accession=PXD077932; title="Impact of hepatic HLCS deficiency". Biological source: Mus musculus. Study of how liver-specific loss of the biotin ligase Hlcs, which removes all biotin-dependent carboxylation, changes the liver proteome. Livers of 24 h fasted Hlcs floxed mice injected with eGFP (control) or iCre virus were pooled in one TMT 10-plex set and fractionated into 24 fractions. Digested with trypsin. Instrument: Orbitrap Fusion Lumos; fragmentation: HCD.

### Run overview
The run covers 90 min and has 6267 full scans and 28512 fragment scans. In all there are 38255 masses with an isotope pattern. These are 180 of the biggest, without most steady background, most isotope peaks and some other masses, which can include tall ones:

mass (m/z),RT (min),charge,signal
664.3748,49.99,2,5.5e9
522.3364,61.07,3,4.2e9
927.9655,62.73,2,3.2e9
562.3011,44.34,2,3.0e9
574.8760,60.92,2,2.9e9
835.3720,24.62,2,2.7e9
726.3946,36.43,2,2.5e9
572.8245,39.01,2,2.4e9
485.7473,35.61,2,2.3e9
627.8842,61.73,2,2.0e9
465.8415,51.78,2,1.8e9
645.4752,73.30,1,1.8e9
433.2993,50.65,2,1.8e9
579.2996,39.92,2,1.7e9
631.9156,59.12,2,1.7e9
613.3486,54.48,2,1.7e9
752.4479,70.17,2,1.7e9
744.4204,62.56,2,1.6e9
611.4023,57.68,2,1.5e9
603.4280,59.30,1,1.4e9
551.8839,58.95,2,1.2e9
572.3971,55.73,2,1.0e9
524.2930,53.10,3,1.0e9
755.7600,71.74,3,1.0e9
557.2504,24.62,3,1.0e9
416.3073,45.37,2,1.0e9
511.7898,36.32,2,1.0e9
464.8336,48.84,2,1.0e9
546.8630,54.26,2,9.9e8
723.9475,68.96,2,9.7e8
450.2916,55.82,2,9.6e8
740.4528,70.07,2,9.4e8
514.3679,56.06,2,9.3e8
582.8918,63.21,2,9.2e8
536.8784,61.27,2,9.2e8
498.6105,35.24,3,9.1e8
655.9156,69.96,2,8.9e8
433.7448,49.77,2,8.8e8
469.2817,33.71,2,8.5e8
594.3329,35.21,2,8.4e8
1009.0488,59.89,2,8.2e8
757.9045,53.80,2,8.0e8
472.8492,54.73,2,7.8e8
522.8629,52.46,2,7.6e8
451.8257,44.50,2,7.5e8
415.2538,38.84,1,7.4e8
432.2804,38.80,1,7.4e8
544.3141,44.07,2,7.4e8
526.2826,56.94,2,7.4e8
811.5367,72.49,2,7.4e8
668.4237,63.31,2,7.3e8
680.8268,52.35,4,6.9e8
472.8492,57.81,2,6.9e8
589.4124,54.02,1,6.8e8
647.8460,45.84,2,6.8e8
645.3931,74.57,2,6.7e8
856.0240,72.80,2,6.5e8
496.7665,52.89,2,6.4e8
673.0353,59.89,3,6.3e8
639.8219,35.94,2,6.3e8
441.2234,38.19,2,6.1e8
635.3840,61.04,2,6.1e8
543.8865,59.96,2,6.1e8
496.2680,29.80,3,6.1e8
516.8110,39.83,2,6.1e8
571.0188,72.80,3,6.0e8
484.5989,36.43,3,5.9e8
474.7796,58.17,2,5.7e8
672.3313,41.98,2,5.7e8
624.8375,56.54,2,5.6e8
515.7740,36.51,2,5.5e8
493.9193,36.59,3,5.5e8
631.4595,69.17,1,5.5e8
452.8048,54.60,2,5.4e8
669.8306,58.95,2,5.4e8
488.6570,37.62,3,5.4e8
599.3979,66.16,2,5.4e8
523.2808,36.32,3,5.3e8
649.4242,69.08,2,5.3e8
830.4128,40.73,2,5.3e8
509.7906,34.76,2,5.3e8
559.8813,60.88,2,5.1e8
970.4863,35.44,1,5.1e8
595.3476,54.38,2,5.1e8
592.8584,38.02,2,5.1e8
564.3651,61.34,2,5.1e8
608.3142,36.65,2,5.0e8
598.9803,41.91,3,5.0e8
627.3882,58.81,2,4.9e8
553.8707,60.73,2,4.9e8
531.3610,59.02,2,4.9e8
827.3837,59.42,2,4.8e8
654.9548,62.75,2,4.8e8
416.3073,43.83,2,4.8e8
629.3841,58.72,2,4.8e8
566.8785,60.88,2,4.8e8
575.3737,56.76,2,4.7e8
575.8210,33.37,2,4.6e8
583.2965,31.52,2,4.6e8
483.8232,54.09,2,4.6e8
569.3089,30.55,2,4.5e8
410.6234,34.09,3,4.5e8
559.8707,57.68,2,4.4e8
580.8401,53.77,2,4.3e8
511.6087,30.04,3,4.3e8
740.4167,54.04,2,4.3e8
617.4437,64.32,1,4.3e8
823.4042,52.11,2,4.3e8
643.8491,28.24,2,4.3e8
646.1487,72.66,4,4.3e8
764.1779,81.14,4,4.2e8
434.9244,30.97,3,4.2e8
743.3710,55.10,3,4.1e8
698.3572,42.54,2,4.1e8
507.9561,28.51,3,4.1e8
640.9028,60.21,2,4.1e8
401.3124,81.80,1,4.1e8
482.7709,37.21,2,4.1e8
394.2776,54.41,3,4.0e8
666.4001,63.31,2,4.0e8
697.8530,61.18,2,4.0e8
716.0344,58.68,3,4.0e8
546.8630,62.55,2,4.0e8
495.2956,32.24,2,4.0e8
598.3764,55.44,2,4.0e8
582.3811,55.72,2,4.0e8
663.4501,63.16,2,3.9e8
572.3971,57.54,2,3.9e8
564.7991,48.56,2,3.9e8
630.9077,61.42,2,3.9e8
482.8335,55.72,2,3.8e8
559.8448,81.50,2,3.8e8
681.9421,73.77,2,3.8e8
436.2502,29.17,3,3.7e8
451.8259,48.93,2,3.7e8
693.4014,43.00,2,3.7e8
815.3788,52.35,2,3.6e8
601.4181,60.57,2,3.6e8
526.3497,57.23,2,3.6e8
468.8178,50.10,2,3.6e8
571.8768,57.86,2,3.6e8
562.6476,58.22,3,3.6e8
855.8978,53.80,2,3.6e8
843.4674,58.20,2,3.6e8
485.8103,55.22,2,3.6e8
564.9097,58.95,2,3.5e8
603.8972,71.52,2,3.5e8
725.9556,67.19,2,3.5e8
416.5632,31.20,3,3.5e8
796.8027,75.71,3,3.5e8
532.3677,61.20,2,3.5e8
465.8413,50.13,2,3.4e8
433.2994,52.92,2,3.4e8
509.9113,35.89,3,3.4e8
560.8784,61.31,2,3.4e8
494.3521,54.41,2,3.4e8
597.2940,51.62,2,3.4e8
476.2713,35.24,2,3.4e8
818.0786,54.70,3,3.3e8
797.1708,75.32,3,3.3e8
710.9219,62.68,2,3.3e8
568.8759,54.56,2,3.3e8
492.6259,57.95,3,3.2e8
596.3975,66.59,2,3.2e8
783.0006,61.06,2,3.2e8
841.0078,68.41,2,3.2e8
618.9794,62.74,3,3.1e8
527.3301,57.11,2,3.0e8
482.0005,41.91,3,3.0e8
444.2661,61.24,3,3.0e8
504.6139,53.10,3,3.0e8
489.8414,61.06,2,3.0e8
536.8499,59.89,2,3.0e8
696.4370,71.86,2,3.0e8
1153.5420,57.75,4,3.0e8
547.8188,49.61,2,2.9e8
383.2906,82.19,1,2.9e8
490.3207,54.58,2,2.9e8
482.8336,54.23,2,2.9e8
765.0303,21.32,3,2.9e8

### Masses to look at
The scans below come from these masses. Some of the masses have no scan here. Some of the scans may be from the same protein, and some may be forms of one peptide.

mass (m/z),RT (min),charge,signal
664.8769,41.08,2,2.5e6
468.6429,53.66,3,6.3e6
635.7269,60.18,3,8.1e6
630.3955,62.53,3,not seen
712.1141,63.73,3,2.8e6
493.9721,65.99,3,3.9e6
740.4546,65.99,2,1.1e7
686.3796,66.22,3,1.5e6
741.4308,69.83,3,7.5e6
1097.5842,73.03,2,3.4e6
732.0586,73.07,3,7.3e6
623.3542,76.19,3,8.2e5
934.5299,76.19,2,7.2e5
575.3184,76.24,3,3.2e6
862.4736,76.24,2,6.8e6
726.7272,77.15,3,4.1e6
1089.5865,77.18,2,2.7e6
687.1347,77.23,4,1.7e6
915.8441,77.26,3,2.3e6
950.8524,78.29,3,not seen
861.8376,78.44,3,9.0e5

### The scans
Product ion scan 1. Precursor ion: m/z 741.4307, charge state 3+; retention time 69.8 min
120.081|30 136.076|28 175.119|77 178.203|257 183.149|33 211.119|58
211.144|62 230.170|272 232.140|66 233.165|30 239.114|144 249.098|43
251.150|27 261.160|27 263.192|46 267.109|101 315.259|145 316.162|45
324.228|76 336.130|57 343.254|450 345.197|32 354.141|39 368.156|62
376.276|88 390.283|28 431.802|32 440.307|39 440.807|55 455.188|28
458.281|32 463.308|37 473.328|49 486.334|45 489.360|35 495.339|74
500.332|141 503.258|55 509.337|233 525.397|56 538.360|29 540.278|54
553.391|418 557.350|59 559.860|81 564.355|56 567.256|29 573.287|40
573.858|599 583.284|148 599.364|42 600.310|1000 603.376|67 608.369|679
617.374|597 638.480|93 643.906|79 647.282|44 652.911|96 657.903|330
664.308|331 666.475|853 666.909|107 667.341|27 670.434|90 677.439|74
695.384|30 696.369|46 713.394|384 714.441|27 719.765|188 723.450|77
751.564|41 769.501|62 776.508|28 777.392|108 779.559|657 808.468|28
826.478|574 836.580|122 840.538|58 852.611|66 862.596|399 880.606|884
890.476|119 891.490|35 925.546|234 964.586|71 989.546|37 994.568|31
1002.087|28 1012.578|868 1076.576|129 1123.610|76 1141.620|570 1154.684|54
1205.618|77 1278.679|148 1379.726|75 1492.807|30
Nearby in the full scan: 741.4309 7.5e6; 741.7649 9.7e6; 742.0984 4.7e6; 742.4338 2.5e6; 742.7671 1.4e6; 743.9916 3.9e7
What each peak is:
| m/z | ion |
|---|---|
| 175.12 | y1 +R |
| 567.26 | y5 |
| 664.31 | y6 +P |
| 777.39 | y7 +L |
| 890.48 | y8 +L |
| 989.55 | y9 +V |
| 1076.58 | y10 +S |
| 1205.62 | y11 +E |
| 343.25 | b1 +[+229.1629]-L |
| 440.31 | b2 +P |
| 553.39 | b3 +L |
| 666.48 | b4 +L |
| 779.56 | b5 +L |
| 880.61 | b6 +T |
| 509.34 | b7++ +H |
| 573.86 | b8++ +E |
| 617.37 | b9++ +S |
| 666.91 | b10++ +V |
| 723.45 | b11++ +L |
| 503.26 | y5-CH4SO |
| 600.31 | y6-CH4SO |
| 647.28 | y6-NH3 |
| 713.39 | y7-CH4SO |
| 826.48 | y8-CH4SO |
| 925.55 | y9-CH4SO |
| 1012.58 | y10-CH4SO |
| 1141.62 | y11-CH4SO |
| 1278.68 | y12-CH4SO |
| 1379.73 | y13-CH4SO |
| 1492.81 | y14-CH4SO |
| 862.60 | b6-H2O |
| 500.33 | b7-H2O++ |
| 608.37 | b9-H2O++ |
| 657.90 | b10-H2O++ |
| 714.44 | b11-H2O++ |
| 315.26 | a1 |
| 525.40 | a3 |
| 638.48 | a4 |
| 751.56 | a5 |
| 852.61 | a6 |
| 183.15 | internal PL-CO |
| 211.12 | internal TH-CO |
| 211.14 | internal PL |
| 239.11 | internal TH |
| 249.10 | internal HE-H2O |
| 267.11 | internal HE |
| 324.23 | internal PLL |
| 336.13 | internal HES-H2O |
| 354.14 | internal HES |
| 368.16 | internal THE |
| 455.19 | internal THES |
| 538.36 | internal PLLLT |
| 230.17 | tag ion |
Best match: [+229.1629]-LPLLLTHESVLLPGSTM[+15.9949]R
Certainty: secure

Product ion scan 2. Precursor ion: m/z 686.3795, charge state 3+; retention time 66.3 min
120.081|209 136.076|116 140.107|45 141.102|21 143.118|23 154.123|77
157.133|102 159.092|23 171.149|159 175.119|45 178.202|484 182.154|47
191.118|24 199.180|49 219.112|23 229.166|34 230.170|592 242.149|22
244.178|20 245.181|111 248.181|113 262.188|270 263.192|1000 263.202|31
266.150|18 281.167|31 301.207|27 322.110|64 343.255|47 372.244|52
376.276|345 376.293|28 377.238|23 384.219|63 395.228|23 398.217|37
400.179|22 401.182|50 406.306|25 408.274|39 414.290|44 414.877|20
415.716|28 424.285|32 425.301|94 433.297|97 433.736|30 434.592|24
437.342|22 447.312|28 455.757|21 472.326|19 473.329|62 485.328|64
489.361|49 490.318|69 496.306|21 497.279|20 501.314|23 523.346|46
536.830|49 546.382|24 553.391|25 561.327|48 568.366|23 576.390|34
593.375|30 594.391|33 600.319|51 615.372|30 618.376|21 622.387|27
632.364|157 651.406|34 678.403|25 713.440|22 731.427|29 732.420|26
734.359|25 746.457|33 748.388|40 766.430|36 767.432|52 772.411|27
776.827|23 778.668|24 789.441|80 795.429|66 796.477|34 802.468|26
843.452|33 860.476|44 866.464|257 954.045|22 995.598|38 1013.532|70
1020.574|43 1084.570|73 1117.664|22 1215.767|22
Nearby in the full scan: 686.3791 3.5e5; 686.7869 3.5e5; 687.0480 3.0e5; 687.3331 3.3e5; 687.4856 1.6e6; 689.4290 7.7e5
What each peak is:
| m/z | ion |
|---|---|
| 376.28 | y1 +K[+229.1629] |
| 490.32 | y2 +N |
| 618.38 | y3 +Q |
| 732.42 | y4 +N |
| 789.44 | y5 +G |
| 395.23 | y5++ |
| 860.48 | y6 +A |
| 301.21 | b1 +[+229.1629]-A |
| 414.29 | b2 +L |
| 561.33 | b3 +M[+15.9949] |
| 632.36 | b4 +A |
| 795.43 | b5 +Y |
| 866.46 | b6 +A |
| 1013.53 | b7 +F |
| 1084.57 | b8 +A |
| 772.41 | y5-NH3 |
| 843.45 | y6-NH3 |
| 568.37 | b4-CH4SO |
| 731.43 | b5-CH4SO |
| 802.47 | b6-CH4SO |
| 1020.57 | b8-CH4SO |
| 767.43 | a5 |
| 242.15 | internal LAG |
| 120.08 | imm(F) |
| 136.08 | imm(Y) |
| 230.17 | tag ion |
Best match: [+229.1629]-ALM[+15.9949]AYAFALAGNQNK[+229.1629]
Certainty: secure

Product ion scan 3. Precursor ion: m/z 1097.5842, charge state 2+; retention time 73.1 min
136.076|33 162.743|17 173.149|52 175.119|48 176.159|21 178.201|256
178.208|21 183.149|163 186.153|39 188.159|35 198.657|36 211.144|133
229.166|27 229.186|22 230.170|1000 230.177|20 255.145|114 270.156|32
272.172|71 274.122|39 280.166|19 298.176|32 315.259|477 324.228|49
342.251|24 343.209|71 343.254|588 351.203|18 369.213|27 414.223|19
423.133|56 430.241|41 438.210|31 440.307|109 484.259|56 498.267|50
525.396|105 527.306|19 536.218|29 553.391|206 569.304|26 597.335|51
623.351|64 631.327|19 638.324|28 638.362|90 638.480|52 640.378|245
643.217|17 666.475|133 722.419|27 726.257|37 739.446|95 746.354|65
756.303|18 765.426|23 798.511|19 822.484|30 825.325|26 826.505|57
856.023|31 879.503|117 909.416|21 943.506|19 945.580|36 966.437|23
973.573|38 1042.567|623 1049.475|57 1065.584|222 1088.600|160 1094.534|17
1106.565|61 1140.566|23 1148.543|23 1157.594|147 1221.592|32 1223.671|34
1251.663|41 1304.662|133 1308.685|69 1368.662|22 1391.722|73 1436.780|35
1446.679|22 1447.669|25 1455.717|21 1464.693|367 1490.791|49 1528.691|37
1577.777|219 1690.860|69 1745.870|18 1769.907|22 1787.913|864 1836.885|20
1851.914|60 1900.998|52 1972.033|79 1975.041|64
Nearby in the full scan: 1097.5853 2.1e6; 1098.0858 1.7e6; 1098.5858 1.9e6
What each peak is:
| m/z | ion |
|---|---|
| 175.12 | y1 +R |
| 272.17 | y2 +P |
| 343.21 | y3 +A |
| 430.24 | y4 +S |
| 640.38 | y6 +PI |
| 739.45 | y7 +V |
| 943.51 | y9 +GM[+15.9949] |
| 1106.57 | y10 +Y |
| 1221.59 | y11 +D |
| 1368.66 | y12 +F |
| 1528.69 | y13 +C[+57.0215] |
| 1851.91 | y16 +PII |
| 343.25 | b1 +[+229.1629]-L |
| 440.31 | b2 +P |
| 553.39 | b3 +I |
| 666.48 | b4 +I |
| 826.51 | b5 +C[+57.0215] |
| 973.57 | b6 +F |
| 1088.60 | b7 +D |
| 1251.66 | b8 +Y |
| 1308.69 | b9 +G |
| 1455.72 | b10 +M[+15.9949] |
| 255.15 | y2-NH3 |
| 623.35 | y6-NH3 |
| 722.42 | y7-NH3 |
| 822.48 | y8-CH4SO |
| 879.50 | y9-CH4SO |
| 1042.57 | y10-CH4SO |
| 1157.59 | y11-CH4SO |
| 1304.66 | y12-CH4SO |
| 1464.69 | y13-CH4SO |
| 1577.78 | y14-CH4SO |
| 1690.86 | y15-CH4SO |
| 1787.91 | y16-CH4SO |
| 1391.72 | b10-CH4SO |
| 1490.79 | b11-CH4SO |
| 315.26 | a1 |
| 525.40 | a3 |
| 638.48 | a4 |
| 798.51 | a5 |
| 945.58 | a6 |
| 1223.67 | a8 |
| 1065.58 | parent-CH4SO++ |
| 280.17 | internal PIS-H2O |
| 298.18 | internal PIS |
| 324.23 | internal PII |
| 369.21 | internal PISA |
| 423.13 | internal C[+57.0215]FD |
| 484.26 | internal PIIC[+57.0215] |
| 536.22 | internal IC[+57.0215]FD |
| 631.33 | internal PIIC[+57.0215]F |
| 746.35 | internal PIIC[+57.0215]FD |
| 136.08 | imm(Y) |
| 230.17 | tag ion |
Best match: [+229.1629]-LPIIC[+57.0215]FDYGM[+15.9949]VPISAPR
Certainty: secure

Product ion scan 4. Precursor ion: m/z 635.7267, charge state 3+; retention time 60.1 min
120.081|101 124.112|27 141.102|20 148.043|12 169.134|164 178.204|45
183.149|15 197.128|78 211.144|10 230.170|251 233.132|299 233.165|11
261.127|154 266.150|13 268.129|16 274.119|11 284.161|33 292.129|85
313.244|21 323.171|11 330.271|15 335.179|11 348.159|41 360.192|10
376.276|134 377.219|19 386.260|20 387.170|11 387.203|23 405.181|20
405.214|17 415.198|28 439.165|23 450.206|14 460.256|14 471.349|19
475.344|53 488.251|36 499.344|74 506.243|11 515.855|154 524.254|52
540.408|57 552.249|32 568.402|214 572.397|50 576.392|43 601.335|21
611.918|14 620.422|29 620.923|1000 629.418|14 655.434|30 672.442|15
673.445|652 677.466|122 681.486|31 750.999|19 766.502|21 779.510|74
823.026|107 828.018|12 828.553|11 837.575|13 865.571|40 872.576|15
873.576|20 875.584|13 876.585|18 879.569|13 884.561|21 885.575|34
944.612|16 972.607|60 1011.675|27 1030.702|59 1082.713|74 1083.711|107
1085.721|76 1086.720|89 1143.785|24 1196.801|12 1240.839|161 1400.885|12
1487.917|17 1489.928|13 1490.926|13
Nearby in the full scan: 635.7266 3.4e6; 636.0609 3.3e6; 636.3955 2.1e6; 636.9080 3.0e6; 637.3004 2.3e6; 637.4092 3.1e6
What each peak is:
| m/z | ion |
|---|---|
| 376.28 | y1 +K[+229.1629] |
| 475.34 | y2 +V |
| 576.39 | y3 +T |
| 673.45 | y4 +P |
| 1030.70 | y5 +K[+229.1629] |
| 515.86 | y5++ |
| 1143.79 | y6 +L |
| 572.40 | y6++ |
| 1240.84 | y7 +P |
| 620.92 | y7++ |
| 677.47 | y8++ +I |
| 751.00 | y9++ +F |
| 779.51 | y10++ +G |
| 823.03 | y11++ +S |
| 879.57 | y12++ +L |
| 261.13 | b2 +M[+15.9949]L |
| 348.16 | b3 +S |
| 405.18 | b4 +G |
| 552.25 | b5 +F |
| 655.43 | y4-H2O |
| 611.92 | y7-H2O++ |
| 197.13 | b2-CH4SO |
| 284.16 | b3-CH4SO |
| 387.17 | b4-H2O |
| 488.25 | b5-CH4SO |
| 601.34 | b6-CH4SO |
| 233.13 | a2 |
| 524.25 | a5 |
| 183.15 | internal IP-CO |
| 211.14 | internal IP |
| 274.12 | internal SGF-H2O |
| 292.13 | internal SGF |
| 405.21 | internal LSGF |
| 471.35 | internal LK[+229.1629] |
| 568.40 | internal PLK[+229.1629] |
| 681.49 | internal IPLK[+229.1629] |
| 766.50 | internal PLK[+229.1629]PT |
| 865.57 | internal PLK[+229.1629]PTV |
| 120.08 | imm(F) |
| 230.17 | tag ion |
Best match: M[+15.9949]LSGFIPLK[+229.1629]PTVK[+229.1629]
Certainty: secure

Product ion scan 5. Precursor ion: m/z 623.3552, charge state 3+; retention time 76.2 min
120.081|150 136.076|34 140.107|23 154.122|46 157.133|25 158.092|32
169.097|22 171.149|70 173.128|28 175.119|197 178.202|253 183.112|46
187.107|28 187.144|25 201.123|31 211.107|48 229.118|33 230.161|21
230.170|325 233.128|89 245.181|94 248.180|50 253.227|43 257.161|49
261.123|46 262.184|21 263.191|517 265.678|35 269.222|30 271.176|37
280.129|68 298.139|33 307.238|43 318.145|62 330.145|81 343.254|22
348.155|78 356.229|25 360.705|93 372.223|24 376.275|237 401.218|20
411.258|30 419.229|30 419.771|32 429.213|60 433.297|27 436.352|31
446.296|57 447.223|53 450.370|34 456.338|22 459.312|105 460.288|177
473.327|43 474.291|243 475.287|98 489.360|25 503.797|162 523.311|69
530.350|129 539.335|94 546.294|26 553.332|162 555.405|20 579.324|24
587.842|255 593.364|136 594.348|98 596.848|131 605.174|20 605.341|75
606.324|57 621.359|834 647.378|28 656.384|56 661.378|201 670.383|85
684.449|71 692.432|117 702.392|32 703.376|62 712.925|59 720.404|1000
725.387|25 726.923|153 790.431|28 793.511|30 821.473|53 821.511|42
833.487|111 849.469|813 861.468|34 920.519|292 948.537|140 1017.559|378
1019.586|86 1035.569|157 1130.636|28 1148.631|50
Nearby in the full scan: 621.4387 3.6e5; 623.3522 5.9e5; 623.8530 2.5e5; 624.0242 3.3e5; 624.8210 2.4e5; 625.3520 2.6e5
What each peak is:
| m/z | ion |
|---|---|
| 175.12 | y1 +R |
| 460.29 | y4 +SVV |
| 720.40 | y6 +PY |
| 360.71 | y6++ |
| 833.49 | y7 +L |
| 920.52 | y8 +S |
| 1019.59 | y9 +V |
| 1148.63 | y10 +E |
| 474.29 | b2 +[+229.1629]-PF |
| 621.36 | b3 +F |
| 849.47 | b5 +VE |
| 948.54 | b6 +V |
| 1035.57 | b7 +S |
| 158.09 | y1-NH3 |
| 257.16 | y2-NH3 |
| 356.23 | y3-NH3 |
| 605.34 | y5-H2O |
| 606.32 | y5-NH3 |
| 702.39 | y6-H2O |
| 703.38 | y6-NH3 |
| 1017.56 | b7-H2O |
| 1130.64 | b8-H2O |
| 446.30 | a2 |
| 593.36 | a3 |
| 821.47 | a5 |
| 169.10 | internal VS-H2O |
| 173.13 | internal SL-CO |
| 183.11 | internal SL-H2O |
| 187.11 | internal VS |
| 201.12 | internal SL |
| 211.11 | internal VE-H2O |
| 229.12 | internal VE |
| 233.13 | internal PY-CO |
| 261.12 | internal PY |
| 330.15 | internal PYS-H2O |
| 348.16 | internal PYS |
| 447.22 | internal PYSV |
| 546.29 | internal PYSVV |
| 120.08 | imm(F) |
| 136.08 | imm(Y) |
| 230.17 | tag ion |
Best match: [+229.1629]-PFFVEVSLPYSVVR
Certainty: secure

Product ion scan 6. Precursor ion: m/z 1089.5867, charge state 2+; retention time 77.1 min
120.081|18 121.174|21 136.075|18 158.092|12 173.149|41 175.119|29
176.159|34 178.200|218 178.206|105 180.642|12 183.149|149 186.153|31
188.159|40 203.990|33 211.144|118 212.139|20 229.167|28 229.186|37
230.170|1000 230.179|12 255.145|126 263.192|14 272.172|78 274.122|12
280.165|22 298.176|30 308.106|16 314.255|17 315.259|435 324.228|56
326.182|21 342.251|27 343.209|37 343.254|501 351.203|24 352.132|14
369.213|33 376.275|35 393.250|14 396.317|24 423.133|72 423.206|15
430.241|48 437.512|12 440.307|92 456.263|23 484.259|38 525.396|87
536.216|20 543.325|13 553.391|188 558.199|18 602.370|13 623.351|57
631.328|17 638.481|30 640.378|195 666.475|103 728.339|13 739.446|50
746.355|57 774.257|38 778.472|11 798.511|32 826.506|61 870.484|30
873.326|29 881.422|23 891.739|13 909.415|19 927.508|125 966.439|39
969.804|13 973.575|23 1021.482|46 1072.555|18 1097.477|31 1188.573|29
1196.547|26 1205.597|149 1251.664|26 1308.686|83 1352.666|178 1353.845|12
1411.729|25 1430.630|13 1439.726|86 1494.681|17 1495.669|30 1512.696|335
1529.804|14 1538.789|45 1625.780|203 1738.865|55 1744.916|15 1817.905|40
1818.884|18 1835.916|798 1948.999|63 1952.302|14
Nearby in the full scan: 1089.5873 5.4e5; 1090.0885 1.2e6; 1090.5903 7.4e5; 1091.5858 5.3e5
Against scan 3, this peptide measures about 15.99 Da lighter. The peaks in common include that scan's b8, b9, y1, y2, y3, y4, y6 and y7. Moved by the same mass: scan 3's b10 to 1439.73, y9 to 927.51, y11 to 1205.60, y12 to 1352.67, y13 to 1512.70.
What each peak is:
| m/z | ion |
|---|---|
| 175.12 | y1 +R |
| 272.17 | y2 +P |
| 343.21 | y3 +A |
| 430.24 | y4 +S |
| 543.33 | y5 +I |
| 640.38 | y6 +P |
| 739.45 | y7 +V |
| 870.48 | y8 +M |
| 927.51 | y9 +G |
| 1205.60 | y11 +DY |
| 1352.67 | y12 +F |
| 1512.70 | y13 +C[+57.0215] |
| 1625.78 | y14 +I |
| 1738.87 | y15 +I |
| 1835.92 | y16 +P |
| 343.25 | b1 +[+229.1629]-L |
| 440.31 | b2 +P |
| 553.39 | b3 +I |
| 666.48 | b4 +I |
| 826.51 | b5 +C[+57.0215] |
| 973.58 | b6 +F |
| 1251.66 | b8 +DY |
| 1308.69 | b9 +G |
| 1439.73 | b10 +M |
| 1538.79 | b11 +V |
| 158.09 | y1-NH3 |
| 255.15 | y2-NH3 |
| 326.18 | y3-NH3 |
| 623.35 | y6-NH3 |
| 1072.56 | y10-H2O |
| 1188.57 | y11-NH3 |
| 1494.68 | y13-H2O |
| 1495.67 | y13-NH3 |
| 1817.91 | y16-H2O |
| 1818.88 | y16-NH3 |
| 315.26 | a1 |
| 525.40 | a3 |
| 638.48 | a4 |
| 798.51 | a5 |
| 1411.73 | a10 |
| 183.15 | internal PI-CO |
| 211.14 | internal PI |
| 274.12 | internal IC[+57.0215] |
| 280.17 | internal PIS-H2O |
| 298.18 | internal PIS |
| 308.11 | internal C[+57.0215]F |
| 324.23 | internal PII |
| 352.13 | internal YGM |
| 369.21 | internal PISA |
| 423.13 | internal C[+57.0215]FD |
| 484.26 | internal PIIC[+57.0215] |
| 536.22 | internal IC[+57.0215]FD |
| 631.33 | internal PIIC[+57.0215]F |
| 746.36 | internal PIIC[+57.0215]FD |
| 120.08 | imm(F) |
| 136.08 | imm(Y) |
| 230.17 | tag ion |
Best match: [+229.1629]-LPIIC[+57.0215]FDYGMVPISAPR
Certainty: secure

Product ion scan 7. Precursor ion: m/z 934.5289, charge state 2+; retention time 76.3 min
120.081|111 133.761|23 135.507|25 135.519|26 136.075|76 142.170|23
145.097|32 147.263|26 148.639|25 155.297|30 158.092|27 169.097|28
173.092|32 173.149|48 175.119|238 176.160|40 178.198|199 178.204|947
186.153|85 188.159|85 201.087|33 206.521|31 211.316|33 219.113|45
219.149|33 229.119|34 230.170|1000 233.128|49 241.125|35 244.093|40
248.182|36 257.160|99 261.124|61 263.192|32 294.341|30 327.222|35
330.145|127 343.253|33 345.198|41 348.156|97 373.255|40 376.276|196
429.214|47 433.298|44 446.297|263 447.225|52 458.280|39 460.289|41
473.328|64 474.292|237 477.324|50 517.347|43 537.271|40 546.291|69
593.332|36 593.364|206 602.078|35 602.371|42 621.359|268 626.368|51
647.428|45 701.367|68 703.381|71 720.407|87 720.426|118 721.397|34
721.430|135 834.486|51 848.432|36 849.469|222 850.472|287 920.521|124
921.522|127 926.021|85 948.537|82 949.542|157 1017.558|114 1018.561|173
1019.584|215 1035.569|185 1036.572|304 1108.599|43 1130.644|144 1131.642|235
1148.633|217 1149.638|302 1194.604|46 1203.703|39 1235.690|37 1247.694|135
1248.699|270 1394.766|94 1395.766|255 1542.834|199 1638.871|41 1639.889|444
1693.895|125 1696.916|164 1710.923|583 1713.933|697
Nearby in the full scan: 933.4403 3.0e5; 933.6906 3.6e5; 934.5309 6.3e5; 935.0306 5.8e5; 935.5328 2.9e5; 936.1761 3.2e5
Same neutral mass as scan 5, in a different charge state and at about the same time. Recurring here: that scan's b5, b6, b7, y1, y4, y6, y8 and y9.
What each peak is:
| m/z | ion |
|---|---|
| 175.12 | y1 +R |
| 373.26 | y3 +VV |
| 460.29 | y4 +S |
| 720.41 | y6 +PY |
| 920.52 | y8 +SL |
| 1019.58 | y9 +V |
| 1247.69 | y11 +VE |
| 1394.77 | y12 +F |
| 327.22 | b1 +[+229.1629]-P |
| 474.29 | b2 +F |
| 621.36 | b3 +F |
| 720.43 | b4 +V |
| 849.47 | b5 +E |
| 948.54 | b6 +V |
| 1035.57 | b7 +S |
| 158.09 | y1-NH3 |
| 257.16 | y2-NH3 |
| 703.38 | y6-NH3 |
| 1017.56 | b7-H2O |
| 1130.64 | b8-H2O |
| 446.30 | a2 |
| 593.36 | a3 |
| 926.02 | parent-NH3++ |
| 330.15 | internal PYS-H2O |
| 348.16 | internal PYS |
| 447.23 | internal PYSV |
| 546.29 | internal PYSVV |
| 120.08 | imm(F) |
| 136.08 | imm(Y) |
| 230.17 | tag ion |
| 921.52 | y8 13C |
Best match: [+229.1629]-PFFVEVSLPYSVVR
Certainty: secure

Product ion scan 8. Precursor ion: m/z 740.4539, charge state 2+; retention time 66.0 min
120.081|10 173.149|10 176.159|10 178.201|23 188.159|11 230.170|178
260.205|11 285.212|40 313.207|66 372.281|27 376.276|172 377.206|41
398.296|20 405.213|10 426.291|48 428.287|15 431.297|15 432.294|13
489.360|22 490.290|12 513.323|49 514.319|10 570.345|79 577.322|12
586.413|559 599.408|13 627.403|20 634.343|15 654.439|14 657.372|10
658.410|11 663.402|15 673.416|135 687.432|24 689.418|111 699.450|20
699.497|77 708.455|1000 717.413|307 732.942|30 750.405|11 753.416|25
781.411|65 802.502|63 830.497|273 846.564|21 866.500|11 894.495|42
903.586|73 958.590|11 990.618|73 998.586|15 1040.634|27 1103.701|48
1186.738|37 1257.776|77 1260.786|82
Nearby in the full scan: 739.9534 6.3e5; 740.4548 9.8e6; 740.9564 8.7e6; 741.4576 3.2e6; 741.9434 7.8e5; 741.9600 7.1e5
What each peak is:
| m/z | ion |
|---|---|
| 376.28 | y1 +K[+229.1629] |
| 489.36 | y2 +L |
| 586.41 | y3 +P |
| 699.50 | y4 +I |
| 846.56 | y5 +F |
| 903.59 | y6 +G |
| 990.62 | y7 +S |
| 1103.70 | y8 +L |
| 377.21 | b1 +[+229.1629]-M[+15.9949] |
| 490.29 | b2 +L |
| 577.32 | b3 +S |
| 634.34 | b4 +G |
| 781.41 | b5 +F |
| 894.50 | b6 +I |
| 426.29 | b2-CH4SO |
| 513.32 | b3-CH4SO |
| 570.35 | b4-CH4SO |
| 717.41 | b5-CH4SO |
| 830.50 | b6-CH4SO |
| 1040.63 | b8-CH4SO |
| 753.42 | a5 |
| 866.50 | a6 |
| 708.46 | parent-CH4SO++ |
| 405.21 | internal LSGF |
| 120.08 | imm(F) |
| 230.17 | tag ion |
Best match: [+229.1629]-M[+15.9949]LSGFIPLK[+229.1629]
Certainty: secure

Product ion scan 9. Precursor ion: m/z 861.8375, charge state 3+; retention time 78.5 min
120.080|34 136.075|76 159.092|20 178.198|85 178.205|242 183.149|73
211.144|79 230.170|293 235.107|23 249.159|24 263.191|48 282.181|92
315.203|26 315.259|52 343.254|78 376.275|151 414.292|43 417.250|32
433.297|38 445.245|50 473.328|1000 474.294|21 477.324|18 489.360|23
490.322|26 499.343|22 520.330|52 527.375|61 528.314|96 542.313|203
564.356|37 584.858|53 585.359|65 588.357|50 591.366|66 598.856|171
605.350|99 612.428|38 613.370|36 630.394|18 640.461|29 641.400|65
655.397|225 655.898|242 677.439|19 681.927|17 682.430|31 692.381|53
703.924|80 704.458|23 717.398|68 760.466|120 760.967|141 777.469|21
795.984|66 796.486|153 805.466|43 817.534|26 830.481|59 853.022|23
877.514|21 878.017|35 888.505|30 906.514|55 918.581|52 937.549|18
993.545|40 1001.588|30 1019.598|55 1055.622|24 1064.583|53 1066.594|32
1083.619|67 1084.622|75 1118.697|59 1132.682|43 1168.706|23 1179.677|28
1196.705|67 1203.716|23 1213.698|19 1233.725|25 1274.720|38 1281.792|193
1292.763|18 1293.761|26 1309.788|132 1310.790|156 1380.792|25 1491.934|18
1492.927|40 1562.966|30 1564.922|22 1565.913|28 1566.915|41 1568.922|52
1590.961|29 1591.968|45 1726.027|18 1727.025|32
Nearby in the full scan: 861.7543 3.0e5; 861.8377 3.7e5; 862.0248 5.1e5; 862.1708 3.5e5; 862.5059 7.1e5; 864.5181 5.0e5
What each peak is:
| m/z | ion |
|---|---|
| 376.28 | y1 +K[+229.1629] |
| 473.33 | y2 +P |
| 588.36 | y3 +D |
| 717.40 | y4 +E |
| 830.48 | y5 +I |
| 993.55 | y6 +Y |
| 1064.58 | y7 +A |
| 1274.72 | y9 +PL |
| 474.29 | b2 +[+229.1629]-ML |
| 630.39 | b3 +R |
| 1083.62 | b7 |
| 542.31 | b7++ |
| 1196.71 | b8 +L |
| 598.86 | b8++ |
| 1309.79 | b9 +L |
| 655.40 | b9++ |
| 703.92 | b10++ +P |
| 760.47 | b11++ +L |
| 1590.96 | b12 +A |
| 795.98 | b12++ |
| 877.51 | b13++ +Y |
| 613.37 | b3-NH3 |
| 937.55 | b6-NH3 |
| 1066.59 | b7-NH3 |
| 1179.68 | b8-NH3 |
| 1292.76 | b9-NH3 |
| 1055.62 | a7 |
| 1168.71 | a8 |
| 1281.79 | a9 |
| 1562.97 | a12 |
| 183.15 | internal PL-CO |
| 211.14 | internal PL |
| 235.11 | internal AY |
| 282.18 | internal PLA |
| 445.25 | internal PLAY |
| 136.08 | imm(Y) |
| 230.17 | tag ion |
| 655.90 | b9++ 13C |
| 760.97 | b11++ 13C |
| 878.02 | b13++ 13C |
| 1084.62 | b7 13C |
| 1293.76 | b9-NH3 13C |
| 1310.79 | b9 13C |
| 1591.97 | b12 13C |
Best match: [+229.1629]-MLRPLNELLPLAYIEDPK[+229.1629]
Certainty: secure

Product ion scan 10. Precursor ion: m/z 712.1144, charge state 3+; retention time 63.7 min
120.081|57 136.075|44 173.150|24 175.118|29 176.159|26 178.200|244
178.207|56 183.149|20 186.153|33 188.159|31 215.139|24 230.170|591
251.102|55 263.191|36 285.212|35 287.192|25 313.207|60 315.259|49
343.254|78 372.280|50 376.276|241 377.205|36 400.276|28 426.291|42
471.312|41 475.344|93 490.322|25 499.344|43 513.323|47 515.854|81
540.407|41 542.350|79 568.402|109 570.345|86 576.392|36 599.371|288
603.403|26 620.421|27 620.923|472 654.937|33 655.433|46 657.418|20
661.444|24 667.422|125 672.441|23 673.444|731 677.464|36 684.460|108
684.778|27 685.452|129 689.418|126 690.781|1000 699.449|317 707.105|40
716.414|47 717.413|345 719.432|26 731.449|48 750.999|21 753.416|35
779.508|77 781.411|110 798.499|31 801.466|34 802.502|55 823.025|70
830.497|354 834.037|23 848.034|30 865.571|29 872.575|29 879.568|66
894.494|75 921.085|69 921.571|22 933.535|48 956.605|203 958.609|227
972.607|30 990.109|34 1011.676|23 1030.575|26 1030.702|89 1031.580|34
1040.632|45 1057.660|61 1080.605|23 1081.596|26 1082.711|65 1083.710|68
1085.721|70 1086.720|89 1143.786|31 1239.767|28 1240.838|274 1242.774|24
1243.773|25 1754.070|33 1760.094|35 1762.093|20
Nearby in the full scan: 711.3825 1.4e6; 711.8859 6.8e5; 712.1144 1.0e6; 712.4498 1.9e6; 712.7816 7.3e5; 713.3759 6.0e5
Against scan 4, the neutral mass is about 229.16 Da heavier. Shared peaks include scan 4's y6, y7, y7++, y8++, y9++, y10++, y11++ and y12++. Shifted by that mass: scan 4's b5 to 781.41.
What each peak is:
| m/z | ion |
|---|---|
| 376.28 | y1 +K[+229.1629] |
| 475.34 | y2 +V |
| 576.39 | y3 +T |
| 673.44 | y4 +P |
| 1030.70 | y5 +K[+229.1629] |
| 515.85 | y5++ |
| 1143.79 | y6 +L |
| 1240.84 | y7 +P |
| 620.92 | y7++ |
| 677.46 | y8++ +I |
| 751.00 | y9++ +F |
| 779.51 | y10++ +G |
| 823.03 | y11++ +S |
| 879.57 | y12++ +L |
| 377.21 | b1 +[+229.1629]-M[+15.9949] |
| 781.41 | b5 |
| 894.49 | b6 +I |
| 731.45 | b9++ +PLK[+229.1629] |
| 830.50 | b11++ +PT |
| 655.43 | y4-H2O |
| 426.29 | b2-CH4SO |
| 513.32 | b3-CH4SO |
| 570.35 | b4-CH4SO |
| 717.41 | b5-CH4SO |
| 1040.63 | b8-CH4SO |
| 753.42 | a5 |
| 690.78 | parent-CH4SO+++ |
| 568.40 | internal PLK[+229.1629] |
| 865.57 | internal PLK[+229.1629]PTV |
| 120.08 | imm(F) |
| 230.17 | tag ion |
Best match: [+229.1629]-M[+15.9949]LSGFIPLK[+229.1629]PTVK[+229.1629]
Certainty: secure

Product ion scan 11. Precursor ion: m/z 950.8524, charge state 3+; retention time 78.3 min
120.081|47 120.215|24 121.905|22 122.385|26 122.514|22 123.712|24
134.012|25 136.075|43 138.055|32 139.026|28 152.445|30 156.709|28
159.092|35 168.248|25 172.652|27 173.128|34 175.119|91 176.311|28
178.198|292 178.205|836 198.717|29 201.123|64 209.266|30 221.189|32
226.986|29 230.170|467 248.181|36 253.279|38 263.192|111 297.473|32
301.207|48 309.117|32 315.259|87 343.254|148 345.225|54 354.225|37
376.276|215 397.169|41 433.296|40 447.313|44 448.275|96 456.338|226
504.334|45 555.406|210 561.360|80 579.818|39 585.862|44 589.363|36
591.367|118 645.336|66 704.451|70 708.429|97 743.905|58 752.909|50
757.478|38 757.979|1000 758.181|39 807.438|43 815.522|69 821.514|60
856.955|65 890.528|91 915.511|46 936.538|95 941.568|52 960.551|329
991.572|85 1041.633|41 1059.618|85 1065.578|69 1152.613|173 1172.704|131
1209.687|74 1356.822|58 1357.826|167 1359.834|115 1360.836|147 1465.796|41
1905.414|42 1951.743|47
What each peak is:
| m/z | ion |
|---|---|
| 376.28 | y1 +K[+229.1629] |
| 504.33 | y2 +Q |
| 591.37 | y3 +S |
| 704.45 | y4 +L |
| 890.53 | y5 +W |
| 991.57 | y6 +T |
| 1209.69 | y8 +AF |
| 301.21 | b1 +[+229.1629]-A |
| 448.28 | b2 +F |
| 561.36 | b3 +I |
| 708.43 | b4 +F |
| 821.51 | b5 +I |
| 936.54 | b6 +D |
| 1065.58 | b7 +E |
| 1152.61 | b8 +S |
| 645.34 | b9++ +H |
| 120.08 | imm(F) |
| 159.09 | imm(W) |
| 230.17 | tag ion |
Best match: [+229.1629]-AFIFIDESHITHAFTWLSQK[+229.1629] with an M+1 precursor
Certainty: secure

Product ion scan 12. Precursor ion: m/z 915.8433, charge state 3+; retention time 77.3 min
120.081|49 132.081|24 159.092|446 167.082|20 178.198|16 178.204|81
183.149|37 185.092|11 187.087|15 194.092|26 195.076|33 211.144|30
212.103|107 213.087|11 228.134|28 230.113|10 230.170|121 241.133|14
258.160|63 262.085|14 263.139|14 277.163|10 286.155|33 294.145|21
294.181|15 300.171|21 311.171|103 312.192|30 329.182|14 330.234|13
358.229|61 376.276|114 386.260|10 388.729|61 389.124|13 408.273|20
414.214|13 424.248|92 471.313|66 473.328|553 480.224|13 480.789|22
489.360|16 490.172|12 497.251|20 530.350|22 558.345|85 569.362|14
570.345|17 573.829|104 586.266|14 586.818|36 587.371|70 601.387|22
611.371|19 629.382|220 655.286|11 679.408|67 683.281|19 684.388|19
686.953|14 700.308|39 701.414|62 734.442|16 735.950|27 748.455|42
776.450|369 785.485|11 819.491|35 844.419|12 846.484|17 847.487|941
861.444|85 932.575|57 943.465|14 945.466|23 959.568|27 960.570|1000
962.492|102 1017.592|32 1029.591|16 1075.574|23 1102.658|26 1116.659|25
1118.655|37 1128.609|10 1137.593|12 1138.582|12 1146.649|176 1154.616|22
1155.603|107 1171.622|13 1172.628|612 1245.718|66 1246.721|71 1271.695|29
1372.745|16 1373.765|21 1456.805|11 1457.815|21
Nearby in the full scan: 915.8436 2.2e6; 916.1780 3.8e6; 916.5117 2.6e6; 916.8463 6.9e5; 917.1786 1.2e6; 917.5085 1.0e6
What each peak is:
| m/z | ion |
|---|---|
| 376.28 | y1 +K[+229.1629] |
| 473.33 | y2 +P |
| 587.37 | y3 +N |
| 701.41 | y4 +N |
| 861.44 | y5 +C[+57.0215] |
| 962.49 | y6 +T |
| 1075.57 | y7 +L |
| 1172.63 | y8 +P |
| 586.82 | y8++ |
| 1271.70 | y9 +V |
| 1372.75 | y10 +T |
| 358.23 | b1 +[+229.1629]-Q |
| 471.31 | b2 +L |
| 558.35 | b3 +S |
| 629.38 | b4 +A |
| 776.45 | b5 +F |
| 847.49 | b6 +A |
| 960.57 | b7 +I |
| 1146.65 | b8 +W |
| 1245.72 | b9 +V |
| 1373.77 | b10 +Q |
| 569.36 | y3-H2O |
| 570.35 | y3-NH3 |
| 684.39 | y4-NH3 |
| 844.42 | y5-NH3 |
| 945.47 | y6-NH3 |
| 1154.62 | y8-H2O |
| 1155.60 | y8-NH3 |
| 611.37 | b4-H2O |
| 1456.81 | b11-H2O |
| 330.23 | a1 |
| 530.35 | a3 |
| 601.39 | a4 |
| 748.46 | a5 |
| 819.49 | a6 |
| 932.58 | a7 |
| 1118.66 | a8 |
| 183.15 | internal PL-CO |
| 211.14 | internal PL |
| 212.10 | internal NP |
| 228.13 | internal VQ |
| 230.11 | internal QT |
| 258.16 | internal WV-CO |
| 262.09 | internal TC[+57.0215] |
| 286.16 | internal WV |
| 294.18 | internal PLT-H2O |
| 300.17 | internal IW |
| 311.17 | internal VQT-H2O |
| 312.19 | internal PLT |
| 329.18 | internal VQT |
| 389.12 | internal C[+57.0215]NN |
| 414.21 | internal WVQ |
| 490.17 | internal TC[+57.0215]NN |
| 586.27 | internal PLTC[+57.0215]N |
| 700.31 | internal PLTC[+57.0215]NN |
| 120.08 | imm(F) |
| 159.09 | imm(W) |
| 230.17 | tag ion |
| 1246.72 | b9 13C |
Best match: [+229.1629]-QLSAFAIWVQTVPLTC[+57.0215]NNPK[+229.1629]
Certainty: secure

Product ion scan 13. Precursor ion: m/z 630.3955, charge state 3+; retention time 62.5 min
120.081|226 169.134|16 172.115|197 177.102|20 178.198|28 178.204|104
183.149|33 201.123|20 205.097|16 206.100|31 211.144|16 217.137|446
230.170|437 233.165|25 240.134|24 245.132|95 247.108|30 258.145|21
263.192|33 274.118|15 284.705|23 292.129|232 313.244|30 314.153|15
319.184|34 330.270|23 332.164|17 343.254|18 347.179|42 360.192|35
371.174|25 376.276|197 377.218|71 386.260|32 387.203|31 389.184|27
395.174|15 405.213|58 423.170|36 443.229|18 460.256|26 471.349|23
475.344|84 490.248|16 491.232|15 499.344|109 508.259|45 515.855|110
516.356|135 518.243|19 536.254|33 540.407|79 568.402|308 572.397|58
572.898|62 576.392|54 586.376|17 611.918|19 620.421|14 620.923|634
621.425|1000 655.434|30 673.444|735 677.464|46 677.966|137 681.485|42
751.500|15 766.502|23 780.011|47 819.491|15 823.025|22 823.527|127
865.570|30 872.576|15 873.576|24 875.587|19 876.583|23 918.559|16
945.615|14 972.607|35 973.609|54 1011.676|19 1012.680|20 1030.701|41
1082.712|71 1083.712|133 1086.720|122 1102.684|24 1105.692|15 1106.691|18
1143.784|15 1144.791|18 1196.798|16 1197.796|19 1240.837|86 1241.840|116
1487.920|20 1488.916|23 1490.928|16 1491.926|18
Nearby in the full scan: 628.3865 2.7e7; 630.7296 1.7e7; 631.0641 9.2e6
Compared with scan 4, this peptide measures about 15.99 Da lighter. The peaks in common include scan 4's y5, y5++, y6, y6++, y7, y7++, y8++ and y11++. Shifted by that mass: that scan's b2 to 245.13, b3 to 332.16, b4 to 389.18, b5 to 536.25.
What each peak is:
| m/z | ion |
|---|---|
| 376.28 | y1 +K[+229.1629] |
| 475.34 | y2 +V |
| 576.39 | y3 +T |
| 673.44 | y4 +P |
| 1030.70 | y5 +K[+229.1629] |
| 515.86 | y5++ |
| 1143.78 | y6 +L |
| 572.40 | y6++ |
| 1240.84 | y7 +P |
| 620.92 | y7++ |
| 677.46 | y8++ +I |
| 823.03 | y11++ +SGF |
| 245.13 | b2 +ML |
| 332.16 | b3 +S |
| 389.18 | b4 +G |
| 536.25 | b5 +F |
| 655.43 | y4-H2O |
| 611.92 | y7-H2O++ |
| 314.15 | b3-H2O |
| 371.17 | b4-H2O |
| 518.24 | b5-H2O |
| 217.14 | a2 |
| 508.26 | a5 |
| 240.13 | internal LSG-H2O |
| 258.15 | internal LSG |
| 274.12 | internal SGF-H2O |
| 292.13 | internal SGF |
| 405.21 | internal LSGF |
| 568.40 | internal PLK[+229.1629] |
| 681.49 | internal IPLK[+229.1629] |
| 766.50 | internal PLK[+229.1629]PT |
| 865.57 | internal PLK[+229.1629]PTV |
| 120.08 | imm(F) |
| 230.17 | tag ion |
| 516.36 | y5++ 13C |
| 572.90 | y6++ 13C |
| 1144.79 | y6 13C |
| 1241.84 | y7 13C |
Best match: MLSGFIPLK[+229.1629]PTVK[+229.1629]
Certainty: secure

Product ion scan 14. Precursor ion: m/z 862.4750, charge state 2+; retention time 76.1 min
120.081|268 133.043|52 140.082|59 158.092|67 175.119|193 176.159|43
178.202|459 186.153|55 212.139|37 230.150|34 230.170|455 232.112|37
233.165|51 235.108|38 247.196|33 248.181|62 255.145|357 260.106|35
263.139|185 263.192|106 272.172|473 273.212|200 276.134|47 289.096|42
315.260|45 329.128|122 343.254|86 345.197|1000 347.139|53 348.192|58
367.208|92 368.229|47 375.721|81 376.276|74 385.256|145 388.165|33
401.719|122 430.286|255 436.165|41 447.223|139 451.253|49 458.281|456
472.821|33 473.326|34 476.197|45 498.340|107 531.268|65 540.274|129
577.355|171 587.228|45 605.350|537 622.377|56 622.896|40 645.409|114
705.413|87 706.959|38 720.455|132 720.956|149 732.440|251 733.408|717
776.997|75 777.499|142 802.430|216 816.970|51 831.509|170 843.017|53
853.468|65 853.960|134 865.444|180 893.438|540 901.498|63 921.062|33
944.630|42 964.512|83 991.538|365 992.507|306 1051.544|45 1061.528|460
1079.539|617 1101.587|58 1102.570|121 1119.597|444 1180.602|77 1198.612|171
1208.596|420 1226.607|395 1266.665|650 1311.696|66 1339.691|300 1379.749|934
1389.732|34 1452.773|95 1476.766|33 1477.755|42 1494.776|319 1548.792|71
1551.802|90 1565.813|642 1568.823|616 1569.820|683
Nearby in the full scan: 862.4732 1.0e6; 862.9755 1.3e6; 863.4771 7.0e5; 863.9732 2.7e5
What each peak is:
| m/z | ion |
|---|---|
| 175.12 | y1 +R |
| 272.17 | y2 +P |
| 385.26 | y3 +I |
| 498.34 | y4 +I |
| 645.41 | y5 +F |
| 732.44 | y6 +S |
| 831.51 | y7 +V |
| 991.54 | y8 +C[+57.0215] |
| 1119.60 | y9 +Q |
| 1266.67 | y10 +F |
| 1379.75 | y11 +L |
| 345.20 | b1 +[+229.1629]-D |
| 458.28 | b2 +L |
| 605.35 | b3 +F |
| 733.41 | b4 +Q |
| 893.44 | b5 +C[+57.0215] |
| 992.51 | b6 +V |
| 1079.54 | b7 +S |
| 1226.61 | b8 +F |
| 1339.69 | b9 +I |
| 1452.77 | b10 +I |
| 158.09 | y1-NH3 |
| 255.15 | y2-NH3 |
| 368.23 | y3-NH3 |
| 1101.59 | y9-H2O |
| 1102.57 | y9-NH3 |
| 1061.53 | b7-H2O |
| 1208.60 | b8-H2O |
| 430.29 | a2 |
| 577.36 | a3 |
| 705.41 | a4 |
| 865.44 | a5 |
| 964.51 | a6 |
| 1051.54 | a7 |
| 1198.61 | a8 |
| 1311.70 | a9 |
| 853.47 | parent-H2O++ |
| 853.96 | parent-NH3++ |
| 232.11 | internal C[+57.0215]V-CO |
| 235.11 | internal SF |
| 260.11 | internal C[+57.0215]V |
| 276.13 | internal FQ |
| 289.10 | internal QC[+57.0215] |
| 329.13 | internal C[+57.0215]VS-H2O |
| 347.14 | internal C[+57.0215]VS |
| 348.19 | internal SFI |
| 388.17 | internal QC[+57.0215]V |
| 436.17 | internal FQC[+57.0215] |
| 120.08 | imm(F) |
| 133.04 | imm(C(cam)) |
| 230.17 | tag ion |
Best match: [+229.1629]-DLFQC[+57.0215]VSFIIPR
Certainty: secure

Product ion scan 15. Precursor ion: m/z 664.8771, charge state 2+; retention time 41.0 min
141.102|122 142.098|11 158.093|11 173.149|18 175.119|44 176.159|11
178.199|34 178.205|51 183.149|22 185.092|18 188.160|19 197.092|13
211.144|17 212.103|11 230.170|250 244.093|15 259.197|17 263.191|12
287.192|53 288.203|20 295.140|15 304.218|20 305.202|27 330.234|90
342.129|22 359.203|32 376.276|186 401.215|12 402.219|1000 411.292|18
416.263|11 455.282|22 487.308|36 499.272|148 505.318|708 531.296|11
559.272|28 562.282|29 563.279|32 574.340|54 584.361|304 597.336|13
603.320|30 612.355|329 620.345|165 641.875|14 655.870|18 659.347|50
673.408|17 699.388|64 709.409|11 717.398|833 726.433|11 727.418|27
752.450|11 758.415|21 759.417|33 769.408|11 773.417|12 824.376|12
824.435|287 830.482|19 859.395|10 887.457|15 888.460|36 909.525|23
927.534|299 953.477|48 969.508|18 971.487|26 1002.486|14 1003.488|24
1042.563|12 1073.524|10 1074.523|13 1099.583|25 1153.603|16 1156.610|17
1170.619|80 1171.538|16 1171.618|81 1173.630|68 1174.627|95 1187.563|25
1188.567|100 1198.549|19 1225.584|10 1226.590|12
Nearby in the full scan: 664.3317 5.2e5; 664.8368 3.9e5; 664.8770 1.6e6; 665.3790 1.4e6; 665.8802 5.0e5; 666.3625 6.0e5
What each peak is:
| m/z | ion |
|---|---|
| 376.28 | y1 +K[+229.1629] |
| 505.32 | y2 +E |
| 620.35 | y3 +N[+0.9840] |
| 717.40 | y4 +P |
| 359.20 | y4++ |
| 830.48 | y5 +I |
| 927.53 | y6 +P |
| 1042.56 | y7 +D |
| 287.19 | b1 +[+229.1629]-G |
| 402.22 | b2 +D |
| 499.27 | b3 +P |
| 612.36 | b4 +I |
| 709.41 | b5 +P |
| 824.44 | b6 +N[+0.9840] |
| 953.48 | b7 +E |
| 487.31 | y2-H2O |
| 603.32 | y3-NH3 |
| 699.39 | y4-H2O |
| 909.53 | y6-H2O |
| 259.20 | a1 |
| 584.36 | a4 |
| 655.87 | parent-H2O++ |
| 183.15 | internal PI-CO |
| 211.14 | internal PI |
| 342.13 | internal PN[+0.9840]E |
| 230.17 | tag ion |
Best match: [+229.1629]-GDPIPN[+0.9840]EK[+229.1629]
Certainty: secure

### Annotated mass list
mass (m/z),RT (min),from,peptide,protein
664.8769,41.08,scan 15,[+229.1629]-GDPIPN[+0.9840]EK[+229.1629],Mug1
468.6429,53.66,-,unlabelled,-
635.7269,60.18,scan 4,M[+15.9949]LSGFIPLK[+229.1629]PTVK[+229.1629],Mug1 (or a close relative)
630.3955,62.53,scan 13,MLSGFIPLK[+229.1629]PTVK[+229.1629],Mug1 (or a close relative)
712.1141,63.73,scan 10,[+229.1629]-M[+15.9949]LSGFIPLK[+229.1629]PTVK[+229.1629],Mug1 (or a close relative)
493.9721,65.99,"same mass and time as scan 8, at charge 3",[+229.1629]-M[+15.9949]LSGFIPLK[+229.1629],Mug1 (or a close relative)
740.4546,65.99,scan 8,[+229.1629]-M[+15.9949]LSGFIPLK[+229.1629],Mug1 (or a close relative)
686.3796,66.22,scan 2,[+229.1629]-ALM[+15.9949]AYAFALAGNQNK[+229.1629],Mug1
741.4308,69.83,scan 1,[+229.1629]-LPLLLTHESVLLPGSTM[+15.9949]R,Lonp2
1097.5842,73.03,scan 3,[+229.1629]-LPIIC[+57.0215]FDYGM[+15.9949]VPISAPR,Mug1
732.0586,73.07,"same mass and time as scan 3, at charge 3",[+229.1629]-LPIIC[+57.0215]FDYGM[+15.9949]VPISAPR,Mug1
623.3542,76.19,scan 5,[+229.1629]-PFFVEVSLPYSVVR,Mug1 (or a close relative)
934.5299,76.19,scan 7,[+229.1629]-PFFVEVSLPYSVVR,Mug1 (or a close relative)
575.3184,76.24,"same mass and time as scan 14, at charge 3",[+229.1629]-DLFQC[+57.0215]VSFIIPR,Mug1
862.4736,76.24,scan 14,[+229.1629]-DLFQC[+57.0215]VSFIIPR,Mug1
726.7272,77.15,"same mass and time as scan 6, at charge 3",[+229.1629]-LPIIC[+57.0215]FDYGMVPISAPR,Mug1
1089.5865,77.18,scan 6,[+229.1629]-LPIIC[+57.0215]FDYGMVPISAPR,Mug1
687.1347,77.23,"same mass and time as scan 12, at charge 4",[+229.1629]-QLSAFAIWVQTVPLTC[+57.0215]NNPK[+229.1629],Mug1
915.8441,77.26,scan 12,[+229.1629]-QLSAFAIWVQTVPLTC[+57.0215]NNPK[+229.1629],Mug1
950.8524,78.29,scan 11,[+229.1629]-AFIFIDESHITHAFTWLSQK[+229.1629] with an M+1 precursor,Mug1
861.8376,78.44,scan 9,[+229.1629]-MLRPLNELLPLAYIEDPK[+229.1629],Mug1

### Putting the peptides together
- Scans 2, 3, 4, 5, 6, 7, 8, 9, 10, 11, 12, 13, 14 and 15: 10 peptides of Murinoglobulin-1 (Mug1, P28665). These scans cover residues 82-93, 154-171, 366-373, 676-692, 793-806, 1056-1075, 1150-1164, 1339-1358 and 1387-1399 of its 1476 residues. 3 of the peptides could also come from a close relative.